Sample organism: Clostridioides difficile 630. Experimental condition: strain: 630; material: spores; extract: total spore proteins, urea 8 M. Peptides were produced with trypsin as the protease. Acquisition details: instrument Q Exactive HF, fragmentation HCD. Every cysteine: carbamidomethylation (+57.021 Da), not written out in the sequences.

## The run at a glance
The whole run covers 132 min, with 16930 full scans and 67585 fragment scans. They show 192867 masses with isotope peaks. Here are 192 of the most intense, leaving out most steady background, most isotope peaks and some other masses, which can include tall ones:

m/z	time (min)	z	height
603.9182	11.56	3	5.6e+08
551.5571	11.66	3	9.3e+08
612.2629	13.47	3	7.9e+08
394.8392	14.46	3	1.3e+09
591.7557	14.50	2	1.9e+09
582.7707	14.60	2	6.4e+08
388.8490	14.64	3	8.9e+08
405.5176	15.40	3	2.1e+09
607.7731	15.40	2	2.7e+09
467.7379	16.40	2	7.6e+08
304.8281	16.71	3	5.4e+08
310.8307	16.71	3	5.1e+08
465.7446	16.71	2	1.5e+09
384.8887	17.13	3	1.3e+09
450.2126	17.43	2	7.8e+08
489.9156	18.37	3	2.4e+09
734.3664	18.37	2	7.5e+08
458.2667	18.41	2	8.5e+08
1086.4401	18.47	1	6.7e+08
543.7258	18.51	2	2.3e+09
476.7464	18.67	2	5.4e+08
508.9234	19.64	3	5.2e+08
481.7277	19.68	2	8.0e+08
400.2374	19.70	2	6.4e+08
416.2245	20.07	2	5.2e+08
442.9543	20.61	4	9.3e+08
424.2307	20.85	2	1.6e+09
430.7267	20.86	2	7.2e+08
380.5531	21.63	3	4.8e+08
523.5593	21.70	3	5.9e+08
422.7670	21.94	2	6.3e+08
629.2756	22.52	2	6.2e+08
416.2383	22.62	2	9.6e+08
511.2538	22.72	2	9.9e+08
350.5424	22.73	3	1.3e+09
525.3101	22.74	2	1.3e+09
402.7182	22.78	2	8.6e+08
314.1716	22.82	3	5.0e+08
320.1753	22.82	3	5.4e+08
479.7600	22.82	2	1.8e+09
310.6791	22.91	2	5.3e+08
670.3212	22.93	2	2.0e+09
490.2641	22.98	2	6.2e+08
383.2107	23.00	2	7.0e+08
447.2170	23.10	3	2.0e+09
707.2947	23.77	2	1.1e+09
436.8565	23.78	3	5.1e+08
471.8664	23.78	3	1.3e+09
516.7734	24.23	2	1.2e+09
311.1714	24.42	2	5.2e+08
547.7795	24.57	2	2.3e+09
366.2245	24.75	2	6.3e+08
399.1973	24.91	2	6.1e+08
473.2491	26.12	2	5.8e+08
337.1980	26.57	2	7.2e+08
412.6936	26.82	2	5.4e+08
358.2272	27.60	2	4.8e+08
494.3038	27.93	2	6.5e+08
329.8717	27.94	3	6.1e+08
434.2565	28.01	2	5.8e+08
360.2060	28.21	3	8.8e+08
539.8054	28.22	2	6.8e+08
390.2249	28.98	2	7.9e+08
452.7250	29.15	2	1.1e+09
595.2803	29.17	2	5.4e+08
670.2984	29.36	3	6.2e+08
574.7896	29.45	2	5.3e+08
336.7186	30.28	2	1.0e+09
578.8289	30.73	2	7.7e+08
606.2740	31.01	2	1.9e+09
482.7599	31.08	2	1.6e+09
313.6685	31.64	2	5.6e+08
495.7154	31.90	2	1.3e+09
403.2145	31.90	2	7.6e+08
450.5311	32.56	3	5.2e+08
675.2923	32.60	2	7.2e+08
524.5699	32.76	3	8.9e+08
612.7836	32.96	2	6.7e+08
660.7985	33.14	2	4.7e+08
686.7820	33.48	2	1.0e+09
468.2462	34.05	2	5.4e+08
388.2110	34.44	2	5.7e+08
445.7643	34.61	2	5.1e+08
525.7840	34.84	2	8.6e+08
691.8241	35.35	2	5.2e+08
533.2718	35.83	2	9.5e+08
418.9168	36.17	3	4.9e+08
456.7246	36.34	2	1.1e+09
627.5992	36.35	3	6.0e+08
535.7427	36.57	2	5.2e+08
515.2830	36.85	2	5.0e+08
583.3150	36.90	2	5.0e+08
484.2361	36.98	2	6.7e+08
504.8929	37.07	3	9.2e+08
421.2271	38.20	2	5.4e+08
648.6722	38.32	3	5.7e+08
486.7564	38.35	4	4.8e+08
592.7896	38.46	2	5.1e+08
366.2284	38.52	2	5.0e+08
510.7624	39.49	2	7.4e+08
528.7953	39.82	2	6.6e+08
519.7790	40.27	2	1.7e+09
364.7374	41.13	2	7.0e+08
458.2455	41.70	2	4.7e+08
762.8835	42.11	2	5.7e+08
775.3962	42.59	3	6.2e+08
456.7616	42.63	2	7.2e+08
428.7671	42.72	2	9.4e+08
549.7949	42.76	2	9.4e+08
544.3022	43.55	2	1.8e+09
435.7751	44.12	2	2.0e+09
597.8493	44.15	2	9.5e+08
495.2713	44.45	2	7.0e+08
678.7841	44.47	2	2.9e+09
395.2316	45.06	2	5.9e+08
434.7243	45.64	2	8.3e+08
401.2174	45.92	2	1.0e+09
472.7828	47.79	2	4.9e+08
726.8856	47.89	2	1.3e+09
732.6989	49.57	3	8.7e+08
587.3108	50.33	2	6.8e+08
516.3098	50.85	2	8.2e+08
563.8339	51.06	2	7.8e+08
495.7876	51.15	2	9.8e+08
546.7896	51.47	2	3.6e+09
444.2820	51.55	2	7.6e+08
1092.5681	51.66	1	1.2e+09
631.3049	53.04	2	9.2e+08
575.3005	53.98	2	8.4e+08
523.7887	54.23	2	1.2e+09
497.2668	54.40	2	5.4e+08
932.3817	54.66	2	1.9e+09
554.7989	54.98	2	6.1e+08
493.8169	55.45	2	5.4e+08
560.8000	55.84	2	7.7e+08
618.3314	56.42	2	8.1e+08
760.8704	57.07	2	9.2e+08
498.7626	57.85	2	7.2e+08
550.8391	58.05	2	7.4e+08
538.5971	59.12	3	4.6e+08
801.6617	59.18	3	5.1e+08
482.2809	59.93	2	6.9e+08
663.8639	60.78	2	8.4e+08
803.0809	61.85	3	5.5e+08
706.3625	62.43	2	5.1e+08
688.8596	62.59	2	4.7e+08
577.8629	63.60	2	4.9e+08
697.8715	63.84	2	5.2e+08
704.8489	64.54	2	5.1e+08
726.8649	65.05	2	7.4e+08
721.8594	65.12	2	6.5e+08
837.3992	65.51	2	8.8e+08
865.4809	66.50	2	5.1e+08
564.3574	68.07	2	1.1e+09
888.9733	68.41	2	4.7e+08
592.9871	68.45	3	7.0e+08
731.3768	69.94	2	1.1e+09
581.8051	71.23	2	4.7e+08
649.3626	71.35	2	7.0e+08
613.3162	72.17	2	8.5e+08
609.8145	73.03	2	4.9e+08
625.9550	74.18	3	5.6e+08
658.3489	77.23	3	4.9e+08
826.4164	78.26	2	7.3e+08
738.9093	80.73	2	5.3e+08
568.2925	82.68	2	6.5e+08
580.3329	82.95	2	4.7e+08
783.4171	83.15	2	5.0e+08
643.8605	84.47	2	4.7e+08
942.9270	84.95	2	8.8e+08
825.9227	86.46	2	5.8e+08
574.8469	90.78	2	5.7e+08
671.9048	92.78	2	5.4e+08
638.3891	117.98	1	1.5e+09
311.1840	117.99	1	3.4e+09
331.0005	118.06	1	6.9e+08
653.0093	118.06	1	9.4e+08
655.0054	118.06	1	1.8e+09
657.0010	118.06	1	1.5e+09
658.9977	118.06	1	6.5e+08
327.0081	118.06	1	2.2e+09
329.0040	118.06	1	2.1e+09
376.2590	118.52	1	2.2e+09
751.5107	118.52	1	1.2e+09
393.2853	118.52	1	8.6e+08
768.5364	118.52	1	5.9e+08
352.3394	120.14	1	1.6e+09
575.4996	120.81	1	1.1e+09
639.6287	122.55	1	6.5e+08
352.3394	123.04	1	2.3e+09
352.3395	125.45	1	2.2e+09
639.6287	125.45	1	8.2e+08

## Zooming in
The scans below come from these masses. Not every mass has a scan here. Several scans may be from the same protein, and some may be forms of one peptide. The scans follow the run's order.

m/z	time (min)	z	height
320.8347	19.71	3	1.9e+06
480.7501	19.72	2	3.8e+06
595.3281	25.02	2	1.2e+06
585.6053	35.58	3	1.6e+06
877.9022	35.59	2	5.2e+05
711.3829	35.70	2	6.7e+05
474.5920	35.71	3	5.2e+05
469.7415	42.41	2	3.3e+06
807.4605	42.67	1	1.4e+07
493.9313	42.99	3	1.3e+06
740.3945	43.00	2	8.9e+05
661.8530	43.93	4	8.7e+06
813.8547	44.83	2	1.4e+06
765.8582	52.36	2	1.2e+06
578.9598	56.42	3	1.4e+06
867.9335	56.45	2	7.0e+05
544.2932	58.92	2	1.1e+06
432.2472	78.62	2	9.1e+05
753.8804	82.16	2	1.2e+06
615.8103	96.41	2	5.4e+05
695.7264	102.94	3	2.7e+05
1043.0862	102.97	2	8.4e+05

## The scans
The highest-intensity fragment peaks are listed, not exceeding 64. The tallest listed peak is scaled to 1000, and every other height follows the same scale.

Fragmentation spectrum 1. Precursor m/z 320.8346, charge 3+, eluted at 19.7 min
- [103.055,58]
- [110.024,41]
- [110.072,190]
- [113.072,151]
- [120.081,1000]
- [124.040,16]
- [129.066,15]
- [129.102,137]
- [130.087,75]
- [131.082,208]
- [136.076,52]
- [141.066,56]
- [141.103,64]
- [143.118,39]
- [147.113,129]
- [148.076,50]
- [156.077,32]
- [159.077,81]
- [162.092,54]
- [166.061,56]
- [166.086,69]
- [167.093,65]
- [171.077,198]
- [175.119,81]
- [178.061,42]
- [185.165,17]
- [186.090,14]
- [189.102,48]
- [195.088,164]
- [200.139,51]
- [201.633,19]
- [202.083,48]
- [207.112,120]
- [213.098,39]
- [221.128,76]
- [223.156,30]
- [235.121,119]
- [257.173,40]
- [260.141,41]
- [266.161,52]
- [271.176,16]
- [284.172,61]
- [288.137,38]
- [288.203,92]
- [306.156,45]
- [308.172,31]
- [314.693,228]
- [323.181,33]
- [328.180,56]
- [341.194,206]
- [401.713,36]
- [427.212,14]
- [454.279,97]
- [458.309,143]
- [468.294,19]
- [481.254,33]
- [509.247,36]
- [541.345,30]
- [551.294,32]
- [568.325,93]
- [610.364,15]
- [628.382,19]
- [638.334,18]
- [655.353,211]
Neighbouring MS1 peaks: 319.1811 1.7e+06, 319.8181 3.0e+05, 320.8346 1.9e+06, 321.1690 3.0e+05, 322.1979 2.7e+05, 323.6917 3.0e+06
Peak identities: 147.11 y(1) +K, 284.17 y(2) +H, 341.19 y(3) +G, 454.28 y(4) +I, 568.33 y(5) +N, 655.35 y(6) +S, 328.18 y(6)(2+), 401.71 y(7)(2+) +F, 159.08 b(2) +GT, 129.10 y(1)-18, 130.09 y(1)-17, 266.16 y(2)-18, 323.18 y(3)-18, 551.29 y(5)-17, 638.33 y(6)-17, 141.07 b(2)-18, 288.14 b(3)-18, 131.08 a(2), 167.09 internal GH-28, 195.09 internal GH, 202.08 internal SN, 308.17 internal IGH, 110.07 H immonium, 120.08 F immonium
Interpretation: GTFSNIGHK
Match confidence: 99%
Source protein: Purine nucleoside phosphorylase (CD630_26390, Q182X4)

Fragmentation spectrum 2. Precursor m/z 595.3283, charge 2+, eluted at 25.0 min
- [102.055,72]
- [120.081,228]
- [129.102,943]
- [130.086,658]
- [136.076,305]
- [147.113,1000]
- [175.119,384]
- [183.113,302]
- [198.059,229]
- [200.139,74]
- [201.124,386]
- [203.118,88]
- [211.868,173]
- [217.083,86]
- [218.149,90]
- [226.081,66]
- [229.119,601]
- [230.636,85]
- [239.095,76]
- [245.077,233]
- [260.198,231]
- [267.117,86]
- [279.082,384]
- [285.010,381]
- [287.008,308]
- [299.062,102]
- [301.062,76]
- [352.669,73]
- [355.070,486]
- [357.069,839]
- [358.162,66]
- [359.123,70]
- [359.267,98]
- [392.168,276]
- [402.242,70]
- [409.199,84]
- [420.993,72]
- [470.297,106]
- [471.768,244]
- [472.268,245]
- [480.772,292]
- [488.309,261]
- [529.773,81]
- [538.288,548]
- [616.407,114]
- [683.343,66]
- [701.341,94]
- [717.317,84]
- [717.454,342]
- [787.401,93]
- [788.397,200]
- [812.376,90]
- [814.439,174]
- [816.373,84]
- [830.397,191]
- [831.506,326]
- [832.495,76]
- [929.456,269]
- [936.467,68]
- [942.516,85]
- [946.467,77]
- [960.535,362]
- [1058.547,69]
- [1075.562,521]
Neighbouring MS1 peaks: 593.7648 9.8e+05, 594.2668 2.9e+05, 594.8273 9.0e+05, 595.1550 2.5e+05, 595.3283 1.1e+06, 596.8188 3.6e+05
Peak identities: 147.11 y(1) +K, 260.20 y(2) +L, 359.27 y(3) +V, 488.31 y(4) +E, 616.41 y(5) +K, 717.45 y(6) +T, 831.51 y(7) +N, 960.54 y(8) +E, 480.77 y(8)(2+), 1075.56 y(9) +D, 538.29 y(9)(2+), 229.12 b(2) +ID, 358.16 b(3) +E, 701.34 b(6) +NTK, 830.40 b(7) +E, 929.46 b(8) +V, 129.10 y(1)-18, 130.09 y(1)-17, 470.30 y(4)-18, 942.52 y(8)-18, 471.77 y(8)-18(2+), 1058.55 y(9)-17, 529.77 y(9)-17(2+), 683.34 b(6)-18, 812.38 b(7)-18, 201.12 a(2), 217.08 internal DE-28, 245.08 internal DE, 359.12 internal DEN, 102.06 E immonium, 472.27 y(8)-18(2+) isotope
Interpretation: IDENTKEVLK via the M+1 peak
Match confidence: 99%
Source protein: tRNA(Ile)-lysidine synthase (tilS, Q181G3)

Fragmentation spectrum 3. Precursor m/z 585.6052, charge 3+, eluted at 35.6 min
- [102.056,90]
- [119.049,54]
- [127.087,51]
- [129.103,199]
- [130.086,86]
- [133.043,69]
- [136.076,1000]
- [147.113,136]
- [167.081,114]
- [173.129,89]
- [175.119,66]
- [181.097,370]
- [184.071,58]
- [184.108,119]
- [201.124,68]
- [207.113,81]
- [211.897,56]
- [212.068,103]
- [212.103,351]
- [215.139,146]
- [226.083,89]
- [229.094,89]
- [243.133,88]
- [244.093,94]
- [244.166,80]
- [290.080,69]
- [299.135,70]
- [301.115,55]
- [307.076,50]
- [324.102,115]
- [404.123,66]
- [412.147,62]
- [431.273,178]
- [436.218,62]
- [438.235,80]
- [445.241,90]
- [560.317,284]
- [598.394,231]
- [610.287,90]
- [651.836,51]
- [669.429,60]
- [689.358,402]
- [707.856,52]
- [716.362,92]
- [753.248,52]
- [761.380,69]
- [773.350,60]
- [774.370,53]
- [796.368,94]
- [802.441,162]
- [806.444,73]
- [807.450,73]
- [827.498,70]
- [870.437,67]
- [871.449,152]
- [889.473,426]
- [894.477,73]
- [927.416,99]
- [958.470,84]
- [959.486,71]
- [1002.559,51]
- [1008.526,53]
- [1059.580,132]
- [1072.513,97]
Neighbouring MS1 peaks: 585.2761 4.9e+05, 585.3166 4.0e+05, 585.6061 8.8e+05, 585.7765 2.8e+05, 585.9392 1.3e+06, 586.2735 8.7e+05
Peak identities: 147.11 y(1) +K, 431.27 y(4) +GAR, 560.32 y(5) +E, 689.36 y(6) +E, 802.44 y(7) +L, 889.47 y(8) +S, 445.24 y(8)(2+), 1002.56 y(9) +L, 1059.58 y(10) +G, 651.84 y(12)(2+) +NE, 716.36 y(13)(2+) +E, 796.37 y(14)(2+) +C, 324.10 b(2) +YC, 753.25 b(6), 129.10 y(1)-18, 130.09 y(1)-17, 173.13 internal LS-28, 201.12 internal LS, 215.14 internal LE-28, 226.08 internal EN-18, 243.13 internal LE, 244.09 internal EN, 290.08 internal CE, 301.12 internal NEG, 404.12 internal CEN, 102.06 E immonium, 133.04 C(cam) immonium, 136.08 Y immonium
Interpretation: YCENEGLSLEEGARK
Match confidence: 99%
Source protein: tRNA(Ile)-lysidine synthase (tilS, Q181G3)

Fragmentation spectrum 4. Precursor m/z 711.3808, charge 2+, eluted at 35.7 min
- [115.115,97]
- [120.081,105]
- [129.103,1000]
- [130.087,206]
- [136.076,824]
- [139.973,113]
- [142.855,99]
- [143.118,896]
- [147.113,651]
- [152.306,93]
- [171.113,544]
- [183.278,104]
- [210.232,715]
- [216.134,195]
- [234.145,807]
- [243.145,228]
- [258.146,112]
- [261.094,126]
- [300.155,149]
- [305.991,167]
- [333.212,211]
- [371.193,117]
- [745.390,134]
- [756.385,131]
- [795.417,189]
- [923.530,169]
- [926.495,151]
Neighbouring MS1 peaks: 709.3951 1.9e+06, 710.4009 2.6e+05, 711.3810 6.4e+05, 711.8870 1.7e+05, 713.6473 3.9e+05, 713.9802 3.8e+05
Peak identities: 147.11 y(1) +K, 234.15 y(2) +S, 333.21 y(3) +V, 795.42 y(7), 171.11 b(2) +GI, 300.16 b(3) +E, 371.19 b(4) +A, 926.50 b(9), 129.10 y(1)-18, 130.09 y(1)-17, 216.13 y(2)-18, 143.12 a(2), 136.08 Y immonium
Interpretation: GIEAQKDALYVSK
Match confidence: 90%
Source protein: tRNA(Ile)-lysidine synthase (tilS, Q181G3)

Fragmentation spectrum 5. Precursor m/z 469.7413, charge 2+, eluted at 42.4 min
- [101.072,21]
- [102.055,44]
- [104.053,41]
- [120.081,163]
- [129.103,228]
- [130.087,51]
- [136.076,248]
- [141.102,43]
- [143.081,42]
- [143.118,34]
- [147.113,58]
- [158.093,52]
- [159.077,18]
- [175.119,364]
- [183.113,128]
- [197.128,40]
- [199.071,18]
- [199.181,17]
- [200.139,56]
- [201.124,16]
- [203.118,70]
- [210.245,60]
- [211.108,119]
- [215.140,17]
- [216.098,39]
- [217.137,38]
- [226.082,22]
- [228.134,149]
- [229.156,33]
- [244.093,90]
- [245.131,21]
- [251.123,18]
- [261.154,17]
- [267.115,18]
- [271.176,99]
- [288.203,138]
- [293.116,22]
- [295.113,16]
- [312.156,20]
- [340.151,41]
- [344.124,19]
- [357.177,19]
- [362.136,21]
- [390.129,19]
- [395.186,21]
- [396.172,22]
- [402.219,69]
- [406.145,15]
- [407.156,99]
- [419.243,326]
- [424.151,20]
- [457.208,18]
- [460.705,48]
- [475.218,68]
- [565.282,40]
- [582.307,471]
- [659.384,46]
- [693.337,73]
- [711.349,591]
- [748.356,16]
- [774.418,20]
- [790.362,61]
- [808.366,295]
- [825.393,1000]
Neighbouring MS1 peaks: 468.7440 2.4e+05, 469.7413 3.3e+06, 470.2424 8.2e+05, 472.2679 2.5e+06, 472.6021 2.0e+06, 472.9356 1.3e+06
Peak identities: 175.12 y(1) +R, 288.20 y(2) +L, 419.24 y(3) +M, 582.31 y(4) +Y, 711.35 y(5) +E, 825.39 y(6) +N, 228.13 b(2) +IN, 357.18 b(3) +E, 158.09 y(1)-17, 271.18 y(2)-17, 402.22 y(3)-17, 565.28 y(4)-17, 693.34 y(5)-18, 808.37 y(6)-17, 211.11 b(2)-17, 340.15 b(3)-17, 200.14 a(2), 216.10 internal NE-28, 217.14 internal ML-28, 226.08 internal NE-18, 244.09 internal NE, 245.13 internal ML, 267.12 internal YM-28, 293.12 internal EY, 295.11 internal YM, 406.15 internal EYM-18, 407.16 internal NEY, 424.15 internal EYM, 102.06 E immonium, 104.05 M immonium, 136.08 Y immonium
Interpretation: INEYMLR
Match confidence: 99%
Source protein: Purine nucleoside phosphorylase (CD630_26390, Q182X4)

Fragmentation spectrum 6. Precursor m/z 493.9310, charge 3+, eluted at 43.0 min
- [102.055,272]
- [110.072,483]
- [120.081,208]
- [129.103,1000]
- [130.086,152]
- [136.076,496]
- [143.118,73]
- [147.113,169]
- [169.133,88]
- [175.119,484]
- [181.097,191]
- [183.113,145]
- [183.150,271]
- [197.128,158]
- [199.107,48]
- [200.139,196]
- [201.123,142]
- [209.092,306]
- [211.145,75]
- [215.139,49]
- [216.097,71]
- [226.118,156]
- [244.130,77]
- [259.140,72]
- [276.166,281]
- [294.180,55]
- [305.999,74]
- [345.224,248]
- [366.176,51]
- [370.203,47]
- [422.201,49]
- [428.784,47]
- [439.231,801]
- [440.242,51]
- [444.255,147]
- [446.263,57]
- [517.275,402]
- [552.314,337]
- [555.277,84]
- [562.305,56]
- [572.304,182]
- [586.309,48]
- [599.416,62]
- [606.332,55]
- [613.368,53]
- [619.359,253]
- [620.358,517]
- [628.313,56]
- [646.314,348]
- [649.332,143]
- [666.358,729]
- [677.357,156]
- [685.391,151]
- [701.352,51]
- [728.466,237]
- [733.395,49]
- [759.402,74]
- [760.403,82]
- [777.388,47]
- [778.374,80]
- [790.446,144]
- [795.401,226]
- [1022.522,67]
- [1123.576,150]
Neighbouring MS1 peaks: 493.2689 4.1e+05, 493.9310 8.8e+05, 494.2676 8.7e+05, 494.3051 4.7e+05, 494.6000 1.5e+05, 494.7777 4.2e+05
Peak identities: 175.12 y(1) +R, 276.17 y(2) +T, 439.23 y(3) +Y, 552.31 y(4) +I, 666.36 y(5) +N, 795.40 y(6) +E, 1022.52 y(8) +NL, 1123.58 y(9) +T, 572.30 b(5), 685.39 b(6) +L, 259.14 y(2)-17, 422.20 y(3)-17, 649.33 y(5)-17, 777.39 y(6)-18, 778.37 y(6)-17, 555.28 b(5)-17, 201.12 a(2), 102.06 E immonium, 136.08 Y immonium
Interpretation: IDKTNLENIYTR
Match confidence: 99%
Source protein: tRNA(Ile)-lysidine synthase (tilS, Q181G3)

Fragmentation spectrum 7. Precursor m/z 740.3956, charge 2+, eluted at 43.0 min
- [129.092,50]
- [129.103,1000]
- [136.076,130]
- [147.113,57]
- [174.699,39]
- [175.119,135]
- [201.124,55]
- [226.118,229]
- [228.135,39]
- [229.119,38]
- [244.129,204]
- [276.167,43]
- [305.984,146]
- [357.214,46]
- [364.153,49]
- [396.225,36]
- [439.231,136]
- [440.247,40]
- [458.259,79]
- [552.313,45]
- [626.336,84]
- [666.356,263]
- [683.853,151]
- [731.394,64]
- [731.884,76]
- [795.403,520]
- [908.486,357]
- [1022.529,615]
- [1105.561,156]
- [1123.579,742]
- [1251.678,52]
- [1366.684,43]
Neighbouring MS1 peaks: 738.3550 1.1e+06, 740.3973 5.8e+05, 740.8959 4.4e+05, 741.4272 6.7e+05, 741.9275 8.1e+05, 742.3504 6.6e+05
Same neutral mass as scan 6, in a different charge state and at about the same time. Shared peaks include that scan's y(1), y(2), y(3), y(4), y(5), y(6), y(8) and y(9).
Peak identities: 175.12 y(1) +R, 276.17 y(2) +T, 439.23 y(3) +Y, 552.31 y(4) +I, 666.36 y(5) +N, 795.40 y(6) +E, 908.49 y(7) +L, 1022.53 y(8) +N, 1123.58 y(9) +T, 1251.68 y(10) +K, 626.34 y(10)(2+), 1366.68 y(11) +D, 683.85 y(11)(2+), 229.12 b(2) +ID, 357.21 b(3) +K, 458.26 b(4) +T, 1105.56 y(9)-18, 440.25 b(4)-18, 201.12 a(2), 731.39 p-18(2+), 731.88 p-17(2+), 228.14 internal NL, 244.13 internal DK, 136.08 Y immonium
Interpretation: IDKTNLENIYTR
Match confidence: 99%
Source protein: tRNA(Ile)-lysidine synthase (tilS, Q181G3)

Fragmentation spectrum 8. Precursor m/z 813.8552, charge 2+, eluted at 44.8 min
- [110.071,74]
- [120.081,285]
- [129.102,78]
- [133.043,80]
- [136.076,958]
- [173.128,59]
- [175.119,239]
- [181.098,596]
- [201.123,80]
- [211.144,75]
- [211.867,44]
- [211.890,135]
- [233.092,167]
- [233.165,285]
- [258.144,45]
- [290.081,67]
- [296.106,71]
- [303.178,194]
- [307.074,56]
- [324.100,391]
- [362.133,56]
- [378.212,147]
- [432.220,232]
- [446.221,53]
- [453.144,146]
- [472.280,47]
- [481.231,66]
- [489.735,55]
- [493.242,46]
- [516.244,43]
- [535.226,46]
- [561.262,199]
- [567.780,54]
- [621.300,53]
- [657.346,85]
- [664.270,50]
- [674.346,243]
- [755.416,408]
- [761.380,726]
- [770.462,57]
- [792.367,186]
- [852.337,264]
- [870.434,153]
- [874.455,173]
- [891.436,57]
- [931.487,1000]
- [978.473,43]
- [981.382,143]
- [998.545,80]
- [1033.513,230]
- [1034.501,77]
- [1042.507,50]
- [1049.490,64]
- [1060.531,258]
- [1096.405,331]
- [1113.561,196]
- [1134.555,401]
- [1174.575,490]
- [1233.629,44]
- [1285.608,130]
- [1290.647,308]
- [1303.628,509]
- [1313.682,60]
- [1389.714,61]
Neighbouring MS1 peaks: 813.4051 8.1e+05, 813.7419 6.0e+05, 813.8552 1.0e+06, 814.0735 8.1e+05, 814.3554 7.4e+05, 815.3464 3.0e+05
Against scan 3, the neutral mass is about 128.10 Da lighter. Shared peaks include that scan's b(2). Moved by the same mass: that scan's y(4) to 303.18 (y(3) here), y(5) to 432.22 (y(4) here), y(6) to 561.26 (y(5) here), y(7) to 674.35 (y(6) here), y(8) to 761.38 (y(7) here).
Peak identities: 175.12 y(1) +R, 303.18 y(3) +GA, 432.22 y(4) +E, 561.26 y(5) +E, 674.35 y(6) +L, 761.38 y(7) +S, 874.46 y(8) +L, 931.49 y(9) +G, 1060.53 y(10) +E, 1174.58 y(11) +N, 1303.63 y(12) +E, 324.10 b(2) +YC, 453.14 b(3) +E, 1042.51 y(10)-18, 1285.61 y(12)-18, 296.11 a(2), 173.13 internal LS-28, 201.12 internal LS, 258.14 internal GLS, 290.08 internal CE, 133.04 C(cam) immonium, 136.08 Y immonium
Interpretation: YCENEGLSLEEGAR
Match confidence: 99%
Source protein: tRNA(Ile)-lysidine synthase (tilS, Q181G3)

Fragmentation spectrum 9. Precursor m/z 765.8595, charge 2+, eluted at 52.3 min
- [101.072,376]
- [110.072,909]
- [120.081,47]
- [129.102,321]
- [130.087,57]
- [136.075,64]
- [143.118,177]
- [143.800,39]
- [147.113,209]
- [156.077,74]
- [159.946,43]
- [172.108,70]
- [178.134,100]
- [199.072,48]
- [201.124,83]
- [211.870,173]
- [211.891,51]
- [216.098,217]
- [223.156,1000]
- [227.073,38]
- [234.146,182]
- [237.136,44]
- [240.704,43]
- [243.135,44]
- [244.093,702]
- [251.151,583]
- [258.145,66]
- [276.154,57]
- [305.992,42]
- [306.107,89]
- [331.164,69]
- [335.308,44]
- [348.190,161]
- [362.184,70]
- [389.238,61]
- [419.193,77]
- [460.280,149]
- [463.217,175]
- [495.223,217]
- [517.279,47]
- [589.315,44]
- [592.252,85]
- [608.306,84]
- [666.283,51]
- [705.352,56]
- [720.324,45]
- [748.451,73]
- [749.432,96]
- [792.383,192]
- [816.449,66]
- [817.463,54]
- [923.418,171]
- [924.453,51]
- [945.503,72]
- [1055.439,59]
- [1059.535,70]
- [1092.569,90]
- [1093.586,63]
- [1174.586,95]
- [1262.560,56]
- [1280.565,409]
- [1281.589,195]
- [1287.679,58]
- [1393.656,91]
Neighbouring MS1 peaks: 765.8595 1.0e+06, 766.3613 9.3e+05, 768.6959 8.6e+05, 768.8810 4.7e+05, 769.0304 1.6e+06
Peak identities: 147.11 y(1) +K, 234.15 y(2) +S, 348.19 y(3) +N, 463.22 y(4) +D, 592.25 y(5) +E, 705.35 y(6) +L, 792.38 y(7) +S, 923.42 y(8) +M, 1280.57 y(11) +EDI, 1393.66 y(12) +I, 251.15 b(2) +HI, 495.22 b(4) +ED, 608.31 b(5) +I, 129.10 y(1)-18, 130.09 y(1)-17, 331.16 y(3)-17, 1262.56 y(11)-18, 362.18 b(3)-18, 223.16 a(2), 201.12 internal SL, 243.14 internal IE, 110.07 H immonium
Interpretation: HIEDIMSLEDNSK
Match confidence: 99%
Source protein: tRNA(Ile)-lysidine synthase (tilS, Q181G3)

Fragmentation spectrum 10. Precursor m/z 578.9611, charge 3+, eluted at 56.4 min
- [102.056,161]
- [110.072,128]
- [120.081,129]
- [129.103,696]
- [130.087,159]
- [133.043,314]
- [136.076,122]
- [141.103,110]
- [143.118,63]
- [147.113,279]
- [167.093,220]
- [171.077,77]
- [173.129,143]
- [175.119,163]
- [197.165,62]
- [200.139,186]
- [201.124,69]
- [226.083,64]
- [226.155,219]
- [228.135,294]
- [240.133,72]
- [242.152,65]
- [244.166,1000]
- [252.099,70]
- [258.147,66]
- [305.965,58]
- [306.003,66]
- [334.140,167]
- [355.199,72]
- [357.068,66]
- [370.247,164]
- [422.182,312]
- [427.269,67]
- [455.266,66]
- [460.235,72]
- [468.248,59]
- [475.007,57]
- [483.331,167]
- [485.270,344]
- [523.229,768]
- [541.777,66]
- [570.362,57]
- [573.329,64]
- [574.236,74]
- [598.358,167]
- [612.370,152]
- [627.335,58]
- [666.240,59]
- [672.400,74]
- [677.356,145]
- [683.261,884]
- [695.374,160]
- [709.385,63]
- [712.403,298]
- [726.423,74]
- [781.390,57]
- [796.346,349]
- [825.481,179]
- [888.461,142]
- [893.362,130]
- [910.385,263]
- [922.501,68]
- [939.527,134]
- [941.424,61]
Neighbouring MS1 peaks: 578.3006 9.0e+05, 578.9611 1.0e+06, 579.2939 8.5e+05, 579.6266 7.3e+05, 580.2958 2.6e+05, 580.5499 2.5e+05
Peak identities: 175.12 y(1) +R, 422.18 y(3) +SC, 523.23 y(4) +T, 683.26 y(5) +C, 796.35 y(6) +L, 910.39 y(7) +N, 258.15 b(2) +KE, 485.27 b(4) +NI, 598.36 b(5) +I, 712.40 b(6) +N, 825.48 b(7) +L, 939.53 b(8) +N, 666.24 y(5)-17, 893.36 y(7)-17, 240.13 b(2)-18, 468.25 b(4)-17, 695.37 b(6)-17, 922.50 b(8)-17, 570.36 a(5), 455.27 internal NIIN, 102.06 E immonium, 133.04 C(cam) immonium
Interpretation: KENIINLNLCTSCR
Match confidence: 99%
Source protein: Purine nucleoside phosphorylase (CD630_26390, Q182X4)

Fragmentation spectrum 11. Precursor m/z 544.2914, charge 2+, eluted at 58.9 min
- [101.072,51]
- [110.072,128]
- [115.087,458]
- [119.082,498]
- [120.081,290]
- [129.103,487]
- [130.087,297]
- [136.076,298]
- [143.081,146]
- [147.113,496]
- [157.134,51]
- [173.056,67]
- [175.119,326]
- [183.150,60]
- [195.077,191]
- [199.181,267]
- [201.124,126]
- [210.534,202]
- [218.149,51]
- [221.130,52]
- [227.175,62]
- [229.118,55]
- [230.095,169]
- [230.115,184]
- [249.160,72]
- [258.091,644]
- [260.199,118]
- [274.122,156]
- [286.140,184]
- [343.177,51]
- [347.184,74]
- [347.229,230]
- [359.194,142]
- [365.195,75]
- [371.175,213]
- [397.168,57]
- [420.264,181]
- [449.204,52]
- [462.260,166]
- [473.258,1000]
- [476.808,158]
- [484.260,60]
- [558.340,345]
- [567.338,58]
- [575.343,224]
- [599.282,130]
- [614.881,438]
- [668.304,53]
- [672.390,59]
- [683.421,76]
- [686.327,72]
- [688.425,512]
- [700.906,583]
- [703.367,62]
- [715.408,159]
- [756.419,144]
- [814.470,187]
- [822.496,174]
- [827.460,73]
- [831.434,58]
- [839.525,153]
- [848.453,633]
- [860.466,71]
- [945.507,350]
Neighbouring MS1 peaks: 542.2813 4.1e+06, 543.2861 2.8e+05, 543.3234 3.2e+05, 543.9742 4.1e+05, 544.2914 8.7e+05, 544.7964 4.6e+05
Peak identities: 147.11 y(1) +K, 260.20 y(2) +L, 347.23 y(3) +S, 462.26 y(4) +D, 575.34 y(5) +I, 688.43 y(6) +I, 848.45 y(7) +C, 945.51 y(8) +P, 473.26 y(8)(2+), 143.08 b(2) +AA, 129.10 y(1)-18, 130.09 y(1)-17, 831.43 y(7)-17, 115.09 a(2), 371.18 internal PCI, 484.26 internal PCII
Interpretation: AAPCIIDSLK
Match confidence: 90%
Source protein: cysteine-S-conjugate beta-lyase (CD630_27330, Q183G9)

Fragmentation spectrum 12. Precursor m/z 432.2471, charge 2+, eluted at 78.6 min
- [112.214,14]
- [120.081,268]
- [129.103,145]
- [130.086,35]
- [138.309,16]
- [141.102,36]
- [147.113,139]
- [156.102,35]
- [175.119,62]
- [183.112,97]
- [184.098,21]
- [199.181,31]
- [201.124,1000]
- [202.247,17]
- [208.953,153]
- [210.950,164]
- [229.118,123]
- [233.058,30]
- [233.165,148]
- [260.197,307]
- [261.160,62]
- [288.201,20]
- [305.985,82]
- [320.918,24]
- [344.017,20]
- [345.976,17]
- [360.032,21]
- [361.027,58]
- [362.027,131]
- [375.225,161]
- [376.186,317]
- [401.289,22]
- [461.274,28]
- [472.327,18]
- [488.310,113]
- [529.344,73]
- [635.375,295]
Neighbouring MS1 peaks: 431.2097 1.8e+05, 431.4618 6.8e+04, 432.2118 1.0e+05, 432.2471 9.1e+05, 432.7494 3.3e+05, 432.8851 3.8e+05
Peak identities: 147.11 y(1) +K, 260.20 y(2) +L, 375.23 y(3) +D, 488.31 y(4) +I, 635.38 y(5) +F, 229.12 b(2) +DL, 376.19 b(3) +F, 129.10 y(1)-18, 130.09 y(1)-17, 201.12 a(2), 233.17 internal LF-28, 261.16 internal LF, 120.08 F immonium
Interpretation: DLFIDLK
Match confidence: 80%
Source protein: tRNA(Ile)-lysidine synthase (tilS, Q181G3), if the peptide is right

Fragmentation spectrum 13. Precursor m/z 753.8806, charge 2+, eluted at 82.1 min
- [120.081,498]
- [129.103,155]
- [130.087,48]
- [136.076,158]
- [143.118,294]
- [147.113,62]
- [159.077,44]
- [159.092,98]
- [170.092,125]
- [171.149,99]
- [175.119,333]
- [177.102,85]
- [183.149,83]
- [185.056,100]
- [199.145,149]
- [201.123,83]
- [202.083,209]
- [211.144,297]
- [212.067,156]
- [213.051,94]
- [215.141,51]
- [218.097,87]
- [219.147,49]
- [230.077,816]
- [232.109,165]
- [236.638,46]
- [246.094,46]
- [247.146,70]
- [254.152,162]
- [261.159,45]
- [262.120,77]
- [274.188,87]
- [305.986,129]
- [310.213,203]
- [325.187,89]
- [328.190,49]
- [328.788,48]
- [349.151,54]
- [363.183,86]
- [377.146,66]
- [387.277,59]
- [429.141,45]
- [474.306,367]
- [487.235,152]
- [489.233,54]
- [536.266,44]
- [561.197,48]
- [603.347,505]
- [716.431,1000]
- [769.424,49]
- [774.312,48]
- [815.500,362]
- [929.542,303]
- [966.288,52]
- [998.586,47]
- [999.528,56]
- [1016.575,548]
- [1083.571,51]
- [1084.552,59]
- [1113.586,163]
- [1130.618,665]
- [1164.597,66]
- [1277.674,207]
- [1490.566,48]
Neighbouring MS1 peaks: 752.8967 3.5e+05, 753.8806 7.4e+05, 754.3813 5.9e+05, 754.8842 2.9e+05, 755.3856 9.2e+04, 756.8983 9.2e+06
Peak identities: 175.12 y(1) +R, 274.19 y(2) +V, 387.28 y(3) +I, 474.31 y(4) +S, 603.35 y(5) +E, 716.43 y(6) +I, 815.50 y(7) +V, 929.54 y(8) +N, 1016.58 y(9) +S, 1130.62 y(10) +N, 230.08 b(2) +DN, 377.15 b(3) +F, 1113.59 y(10)-17, 212.07 b(2)-18, 213.05 b(2)-17, 561.20 b(5)-17, 774.31 b(7)-17, 202.08 a(2), 349.15 a(3), 201.12 internal SI, 262.12 internal NF, 120.08 F immonium
Interpretation: DNFNSNVIESIVR
Match confidence: 99%
Source protein: tRNA(Ile)-lysidine synthase (tilS, Q181G3)

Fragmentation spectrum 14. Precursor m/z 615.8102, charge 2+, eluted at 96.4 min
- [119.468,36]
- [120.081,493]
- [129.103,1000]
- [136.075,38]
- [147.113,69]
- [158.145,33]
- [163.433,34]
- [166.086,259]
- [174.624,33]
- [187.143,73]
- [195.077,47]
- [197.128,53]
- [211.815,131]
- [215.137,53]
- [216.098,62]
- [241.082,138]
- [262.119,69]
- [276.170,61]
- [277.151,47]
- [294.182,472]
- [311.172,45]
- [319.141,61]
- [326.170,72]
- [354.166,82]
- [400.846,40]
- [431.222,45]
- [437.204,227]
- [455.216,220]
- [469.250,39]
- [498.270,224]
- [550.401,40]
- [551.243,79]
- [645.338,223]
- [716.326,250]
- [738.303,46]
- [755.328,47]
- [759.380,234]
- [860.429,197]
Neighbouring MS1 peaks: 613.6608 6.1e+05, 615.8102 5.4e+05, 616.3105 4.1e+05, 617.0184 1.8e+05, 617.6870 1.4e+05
Peak identities: 166.09 y(1) +F, 294.18 y(2) +K, 498.27 y(4) +GF, 645.34 y(5) +F, 759.38 y(6) +N, 860.43 y(7) +T, 276.17 y(2)-18, 277.15 y(2)-17, 241.08 b(2)-17, 354.17 b(3)-17, 455.22 b(4)-17, 716.33 b(6)-17, 187.14 internal LT-28, 197.13 internal LT-18, 215.14 internal LT, 216.10 internal TN, 262.12 internal NF, 319.14 internal NFG, 120.08 F immonium
Interpretation: QELTNFGFKF
Match confidence: 99%
Source protein: 4-hydroxy-tetrahydrodipicolinate synthase (dapA2, Q17ZW8)

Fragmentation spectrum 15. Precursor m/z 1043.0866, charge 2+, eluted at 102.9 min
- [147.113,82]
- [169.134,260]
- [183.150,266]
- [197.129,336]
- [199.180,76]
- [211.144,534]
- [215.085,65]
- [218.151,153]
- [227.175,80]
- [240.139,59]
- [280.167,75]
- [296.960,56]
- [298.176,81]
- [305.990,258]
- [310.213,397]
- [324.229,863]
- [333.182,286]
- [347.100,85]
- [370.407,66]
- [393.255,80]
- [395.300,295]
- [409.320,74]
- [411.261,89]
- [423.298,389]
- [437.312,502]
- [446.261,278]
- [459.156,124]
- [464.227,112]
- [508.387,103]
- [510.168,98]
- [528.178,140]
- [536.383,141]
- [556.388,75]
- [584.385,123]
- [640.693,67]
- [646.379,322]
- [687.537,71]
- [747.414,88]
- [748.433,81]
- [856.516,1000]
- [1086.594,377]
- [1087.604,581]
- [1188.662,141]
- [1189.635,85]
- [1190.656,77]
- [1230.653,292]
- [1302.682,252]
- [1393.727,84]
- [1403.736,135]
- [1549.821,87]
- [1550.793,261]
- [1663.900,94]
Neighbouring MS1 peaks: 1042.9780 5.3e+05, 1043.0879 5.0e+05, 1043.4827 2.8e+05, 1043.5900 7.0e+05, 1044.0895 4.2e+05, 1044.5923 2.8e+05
Peak identities: 147.11 y(1) +K, 218.15 y(2) +A, 333.18 y(3) +D, 446.26 y(4) +I, 646.38 y(6) +SI, 856.52 y(8) +PI, 1230.65 y(11) +DCV, 197.13 b(2) +VP, 310.21 b(3) +L, 423.30 b(4) +L, 536.38 b(5) +L, 169.13 a(2), 395.30 a(4), 508.39 a(5), 280.17 internal PIS-18, 298.18 internal PIS, 324.23 internal PLL, 347.10 internal ADC, 411.26 internal PISI, 437.31 internal PLLL, 584.39 internal PLLLF
Interpretation: VPLLLFTADCVPISIIDAK
Match confidence: 99%
Source protein: Purine nucleoside phosphorylase (CD630_26390, Q182X4)

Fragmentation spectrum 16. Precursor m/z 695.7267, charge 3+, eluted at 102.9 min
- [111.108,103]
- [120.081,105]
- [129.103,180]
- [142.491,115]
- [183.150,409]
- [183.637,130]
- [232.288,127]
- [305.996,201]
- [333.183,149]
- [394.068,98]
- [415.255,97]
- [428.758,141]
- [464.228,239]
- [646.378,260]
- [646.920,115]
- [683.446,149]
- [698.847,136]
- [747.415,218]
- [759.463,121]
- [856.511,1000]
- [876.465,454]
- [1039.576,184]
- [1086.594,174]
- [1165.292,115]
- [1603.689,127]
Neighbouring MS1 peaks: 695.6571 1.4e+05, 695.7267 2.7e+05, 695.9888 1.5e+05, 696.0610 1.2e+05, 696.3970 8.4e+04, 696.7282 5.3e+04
The same neutral mass as scan 15, at another charge and at about the same time. The peaks in common include scan 15's y(3), y(6) and y(8).
Peak identities: 333.18 y(3) +DAK, 646.38 y(6) +SII, 759.46 y(7) +I, 856.51 y(8) +P, 428.76 y(8)(2+), 683.45 b(6), 129.10 y(1)-18, 120.08 F immonium
Interpretation: VPLLLFTADCVPISIIDAK
Match confidence: 90%
Source protein: Purine nucleoside phosphorylase (CD630_26390, Q182X4)

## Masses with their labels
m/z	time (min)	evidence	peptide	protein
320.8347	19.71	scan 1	GTFSNIGHK	Purine nucleoside phosphorylase (Q182X4)
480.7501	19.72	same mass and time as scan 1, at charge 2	GTFSNIGHK	Purine nucleoside phosphorylase (Q182X4)
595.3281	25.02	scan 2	IDENTKEVLK via the M+1 peak	tilS
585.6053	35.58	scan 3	YCENEGLSLEEGARK	tilS
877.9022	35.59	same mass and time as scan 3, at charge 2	YCENEGLSLEEGARK	tilS
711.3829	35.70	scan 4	GIEAQKDALYVSK	tilS
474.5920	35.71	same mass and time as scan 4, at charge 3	GIEAQKDALYVSK	tilS
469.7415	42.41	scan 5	INEYMLR	Purine nucleoside phosphorylase (Q182X4)
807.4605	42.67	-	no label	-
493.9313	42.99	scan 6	IDKTNLENIYTR	tilS
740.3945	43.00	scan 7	IDKTNLENIYTR	tilS
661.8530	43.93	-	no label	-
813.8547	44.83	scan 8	YCENEGLSLEEGAR	tilS
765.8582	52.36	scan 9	HIEDIMSLEDNSK	tilS
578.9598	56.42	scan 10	KENIINLNLCTSCR	Purine nucleoside phosphorylase (Q182X4)
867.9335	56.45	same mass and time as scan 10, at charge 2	KENIINLNLCTSCR	Purine nucleoside phosphorylase (Q182X4)
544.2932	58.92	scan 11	AAPCIIDSLK	cysteine-S-conjugate beta-lyase (Q183G9)
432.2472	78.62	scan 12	DLFIDLK (uncertain)	tilS, if the peptide is right
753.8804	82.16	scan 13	DNFNSNVIESIVR	tilS
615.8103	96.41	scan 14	QELTNFGFKF	dapA2
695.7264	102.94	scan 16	VPLLLFTADCVPISIIDAK	Purine nucleoside phosphorylase (Q182X4)
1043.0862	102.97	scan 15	VPLLLFTADCVPISIIDAK	Purine nucleoside phosphorylase (Q182X4)

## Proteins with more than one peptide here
- Scans 1, 5, 10, 15 and 16: 4 peptides of Purine nucleoside phosphorylase (CD630_26390, Q182X4). These scans cover residues 100-118, 131-139, 204-210 and 216-229 of its 253 residues.
- Scans 2, 3, 4, 6, 7, 8, 9 and 13: 7 peptides of tRNA(Ile)-lysidine synthase (tilS, Q181G3). These scans cover residues 61-73, 92-106, 186-197, 210-222, 291-303 and 447-456 of its 462 residues. Scan 12 may belong here too.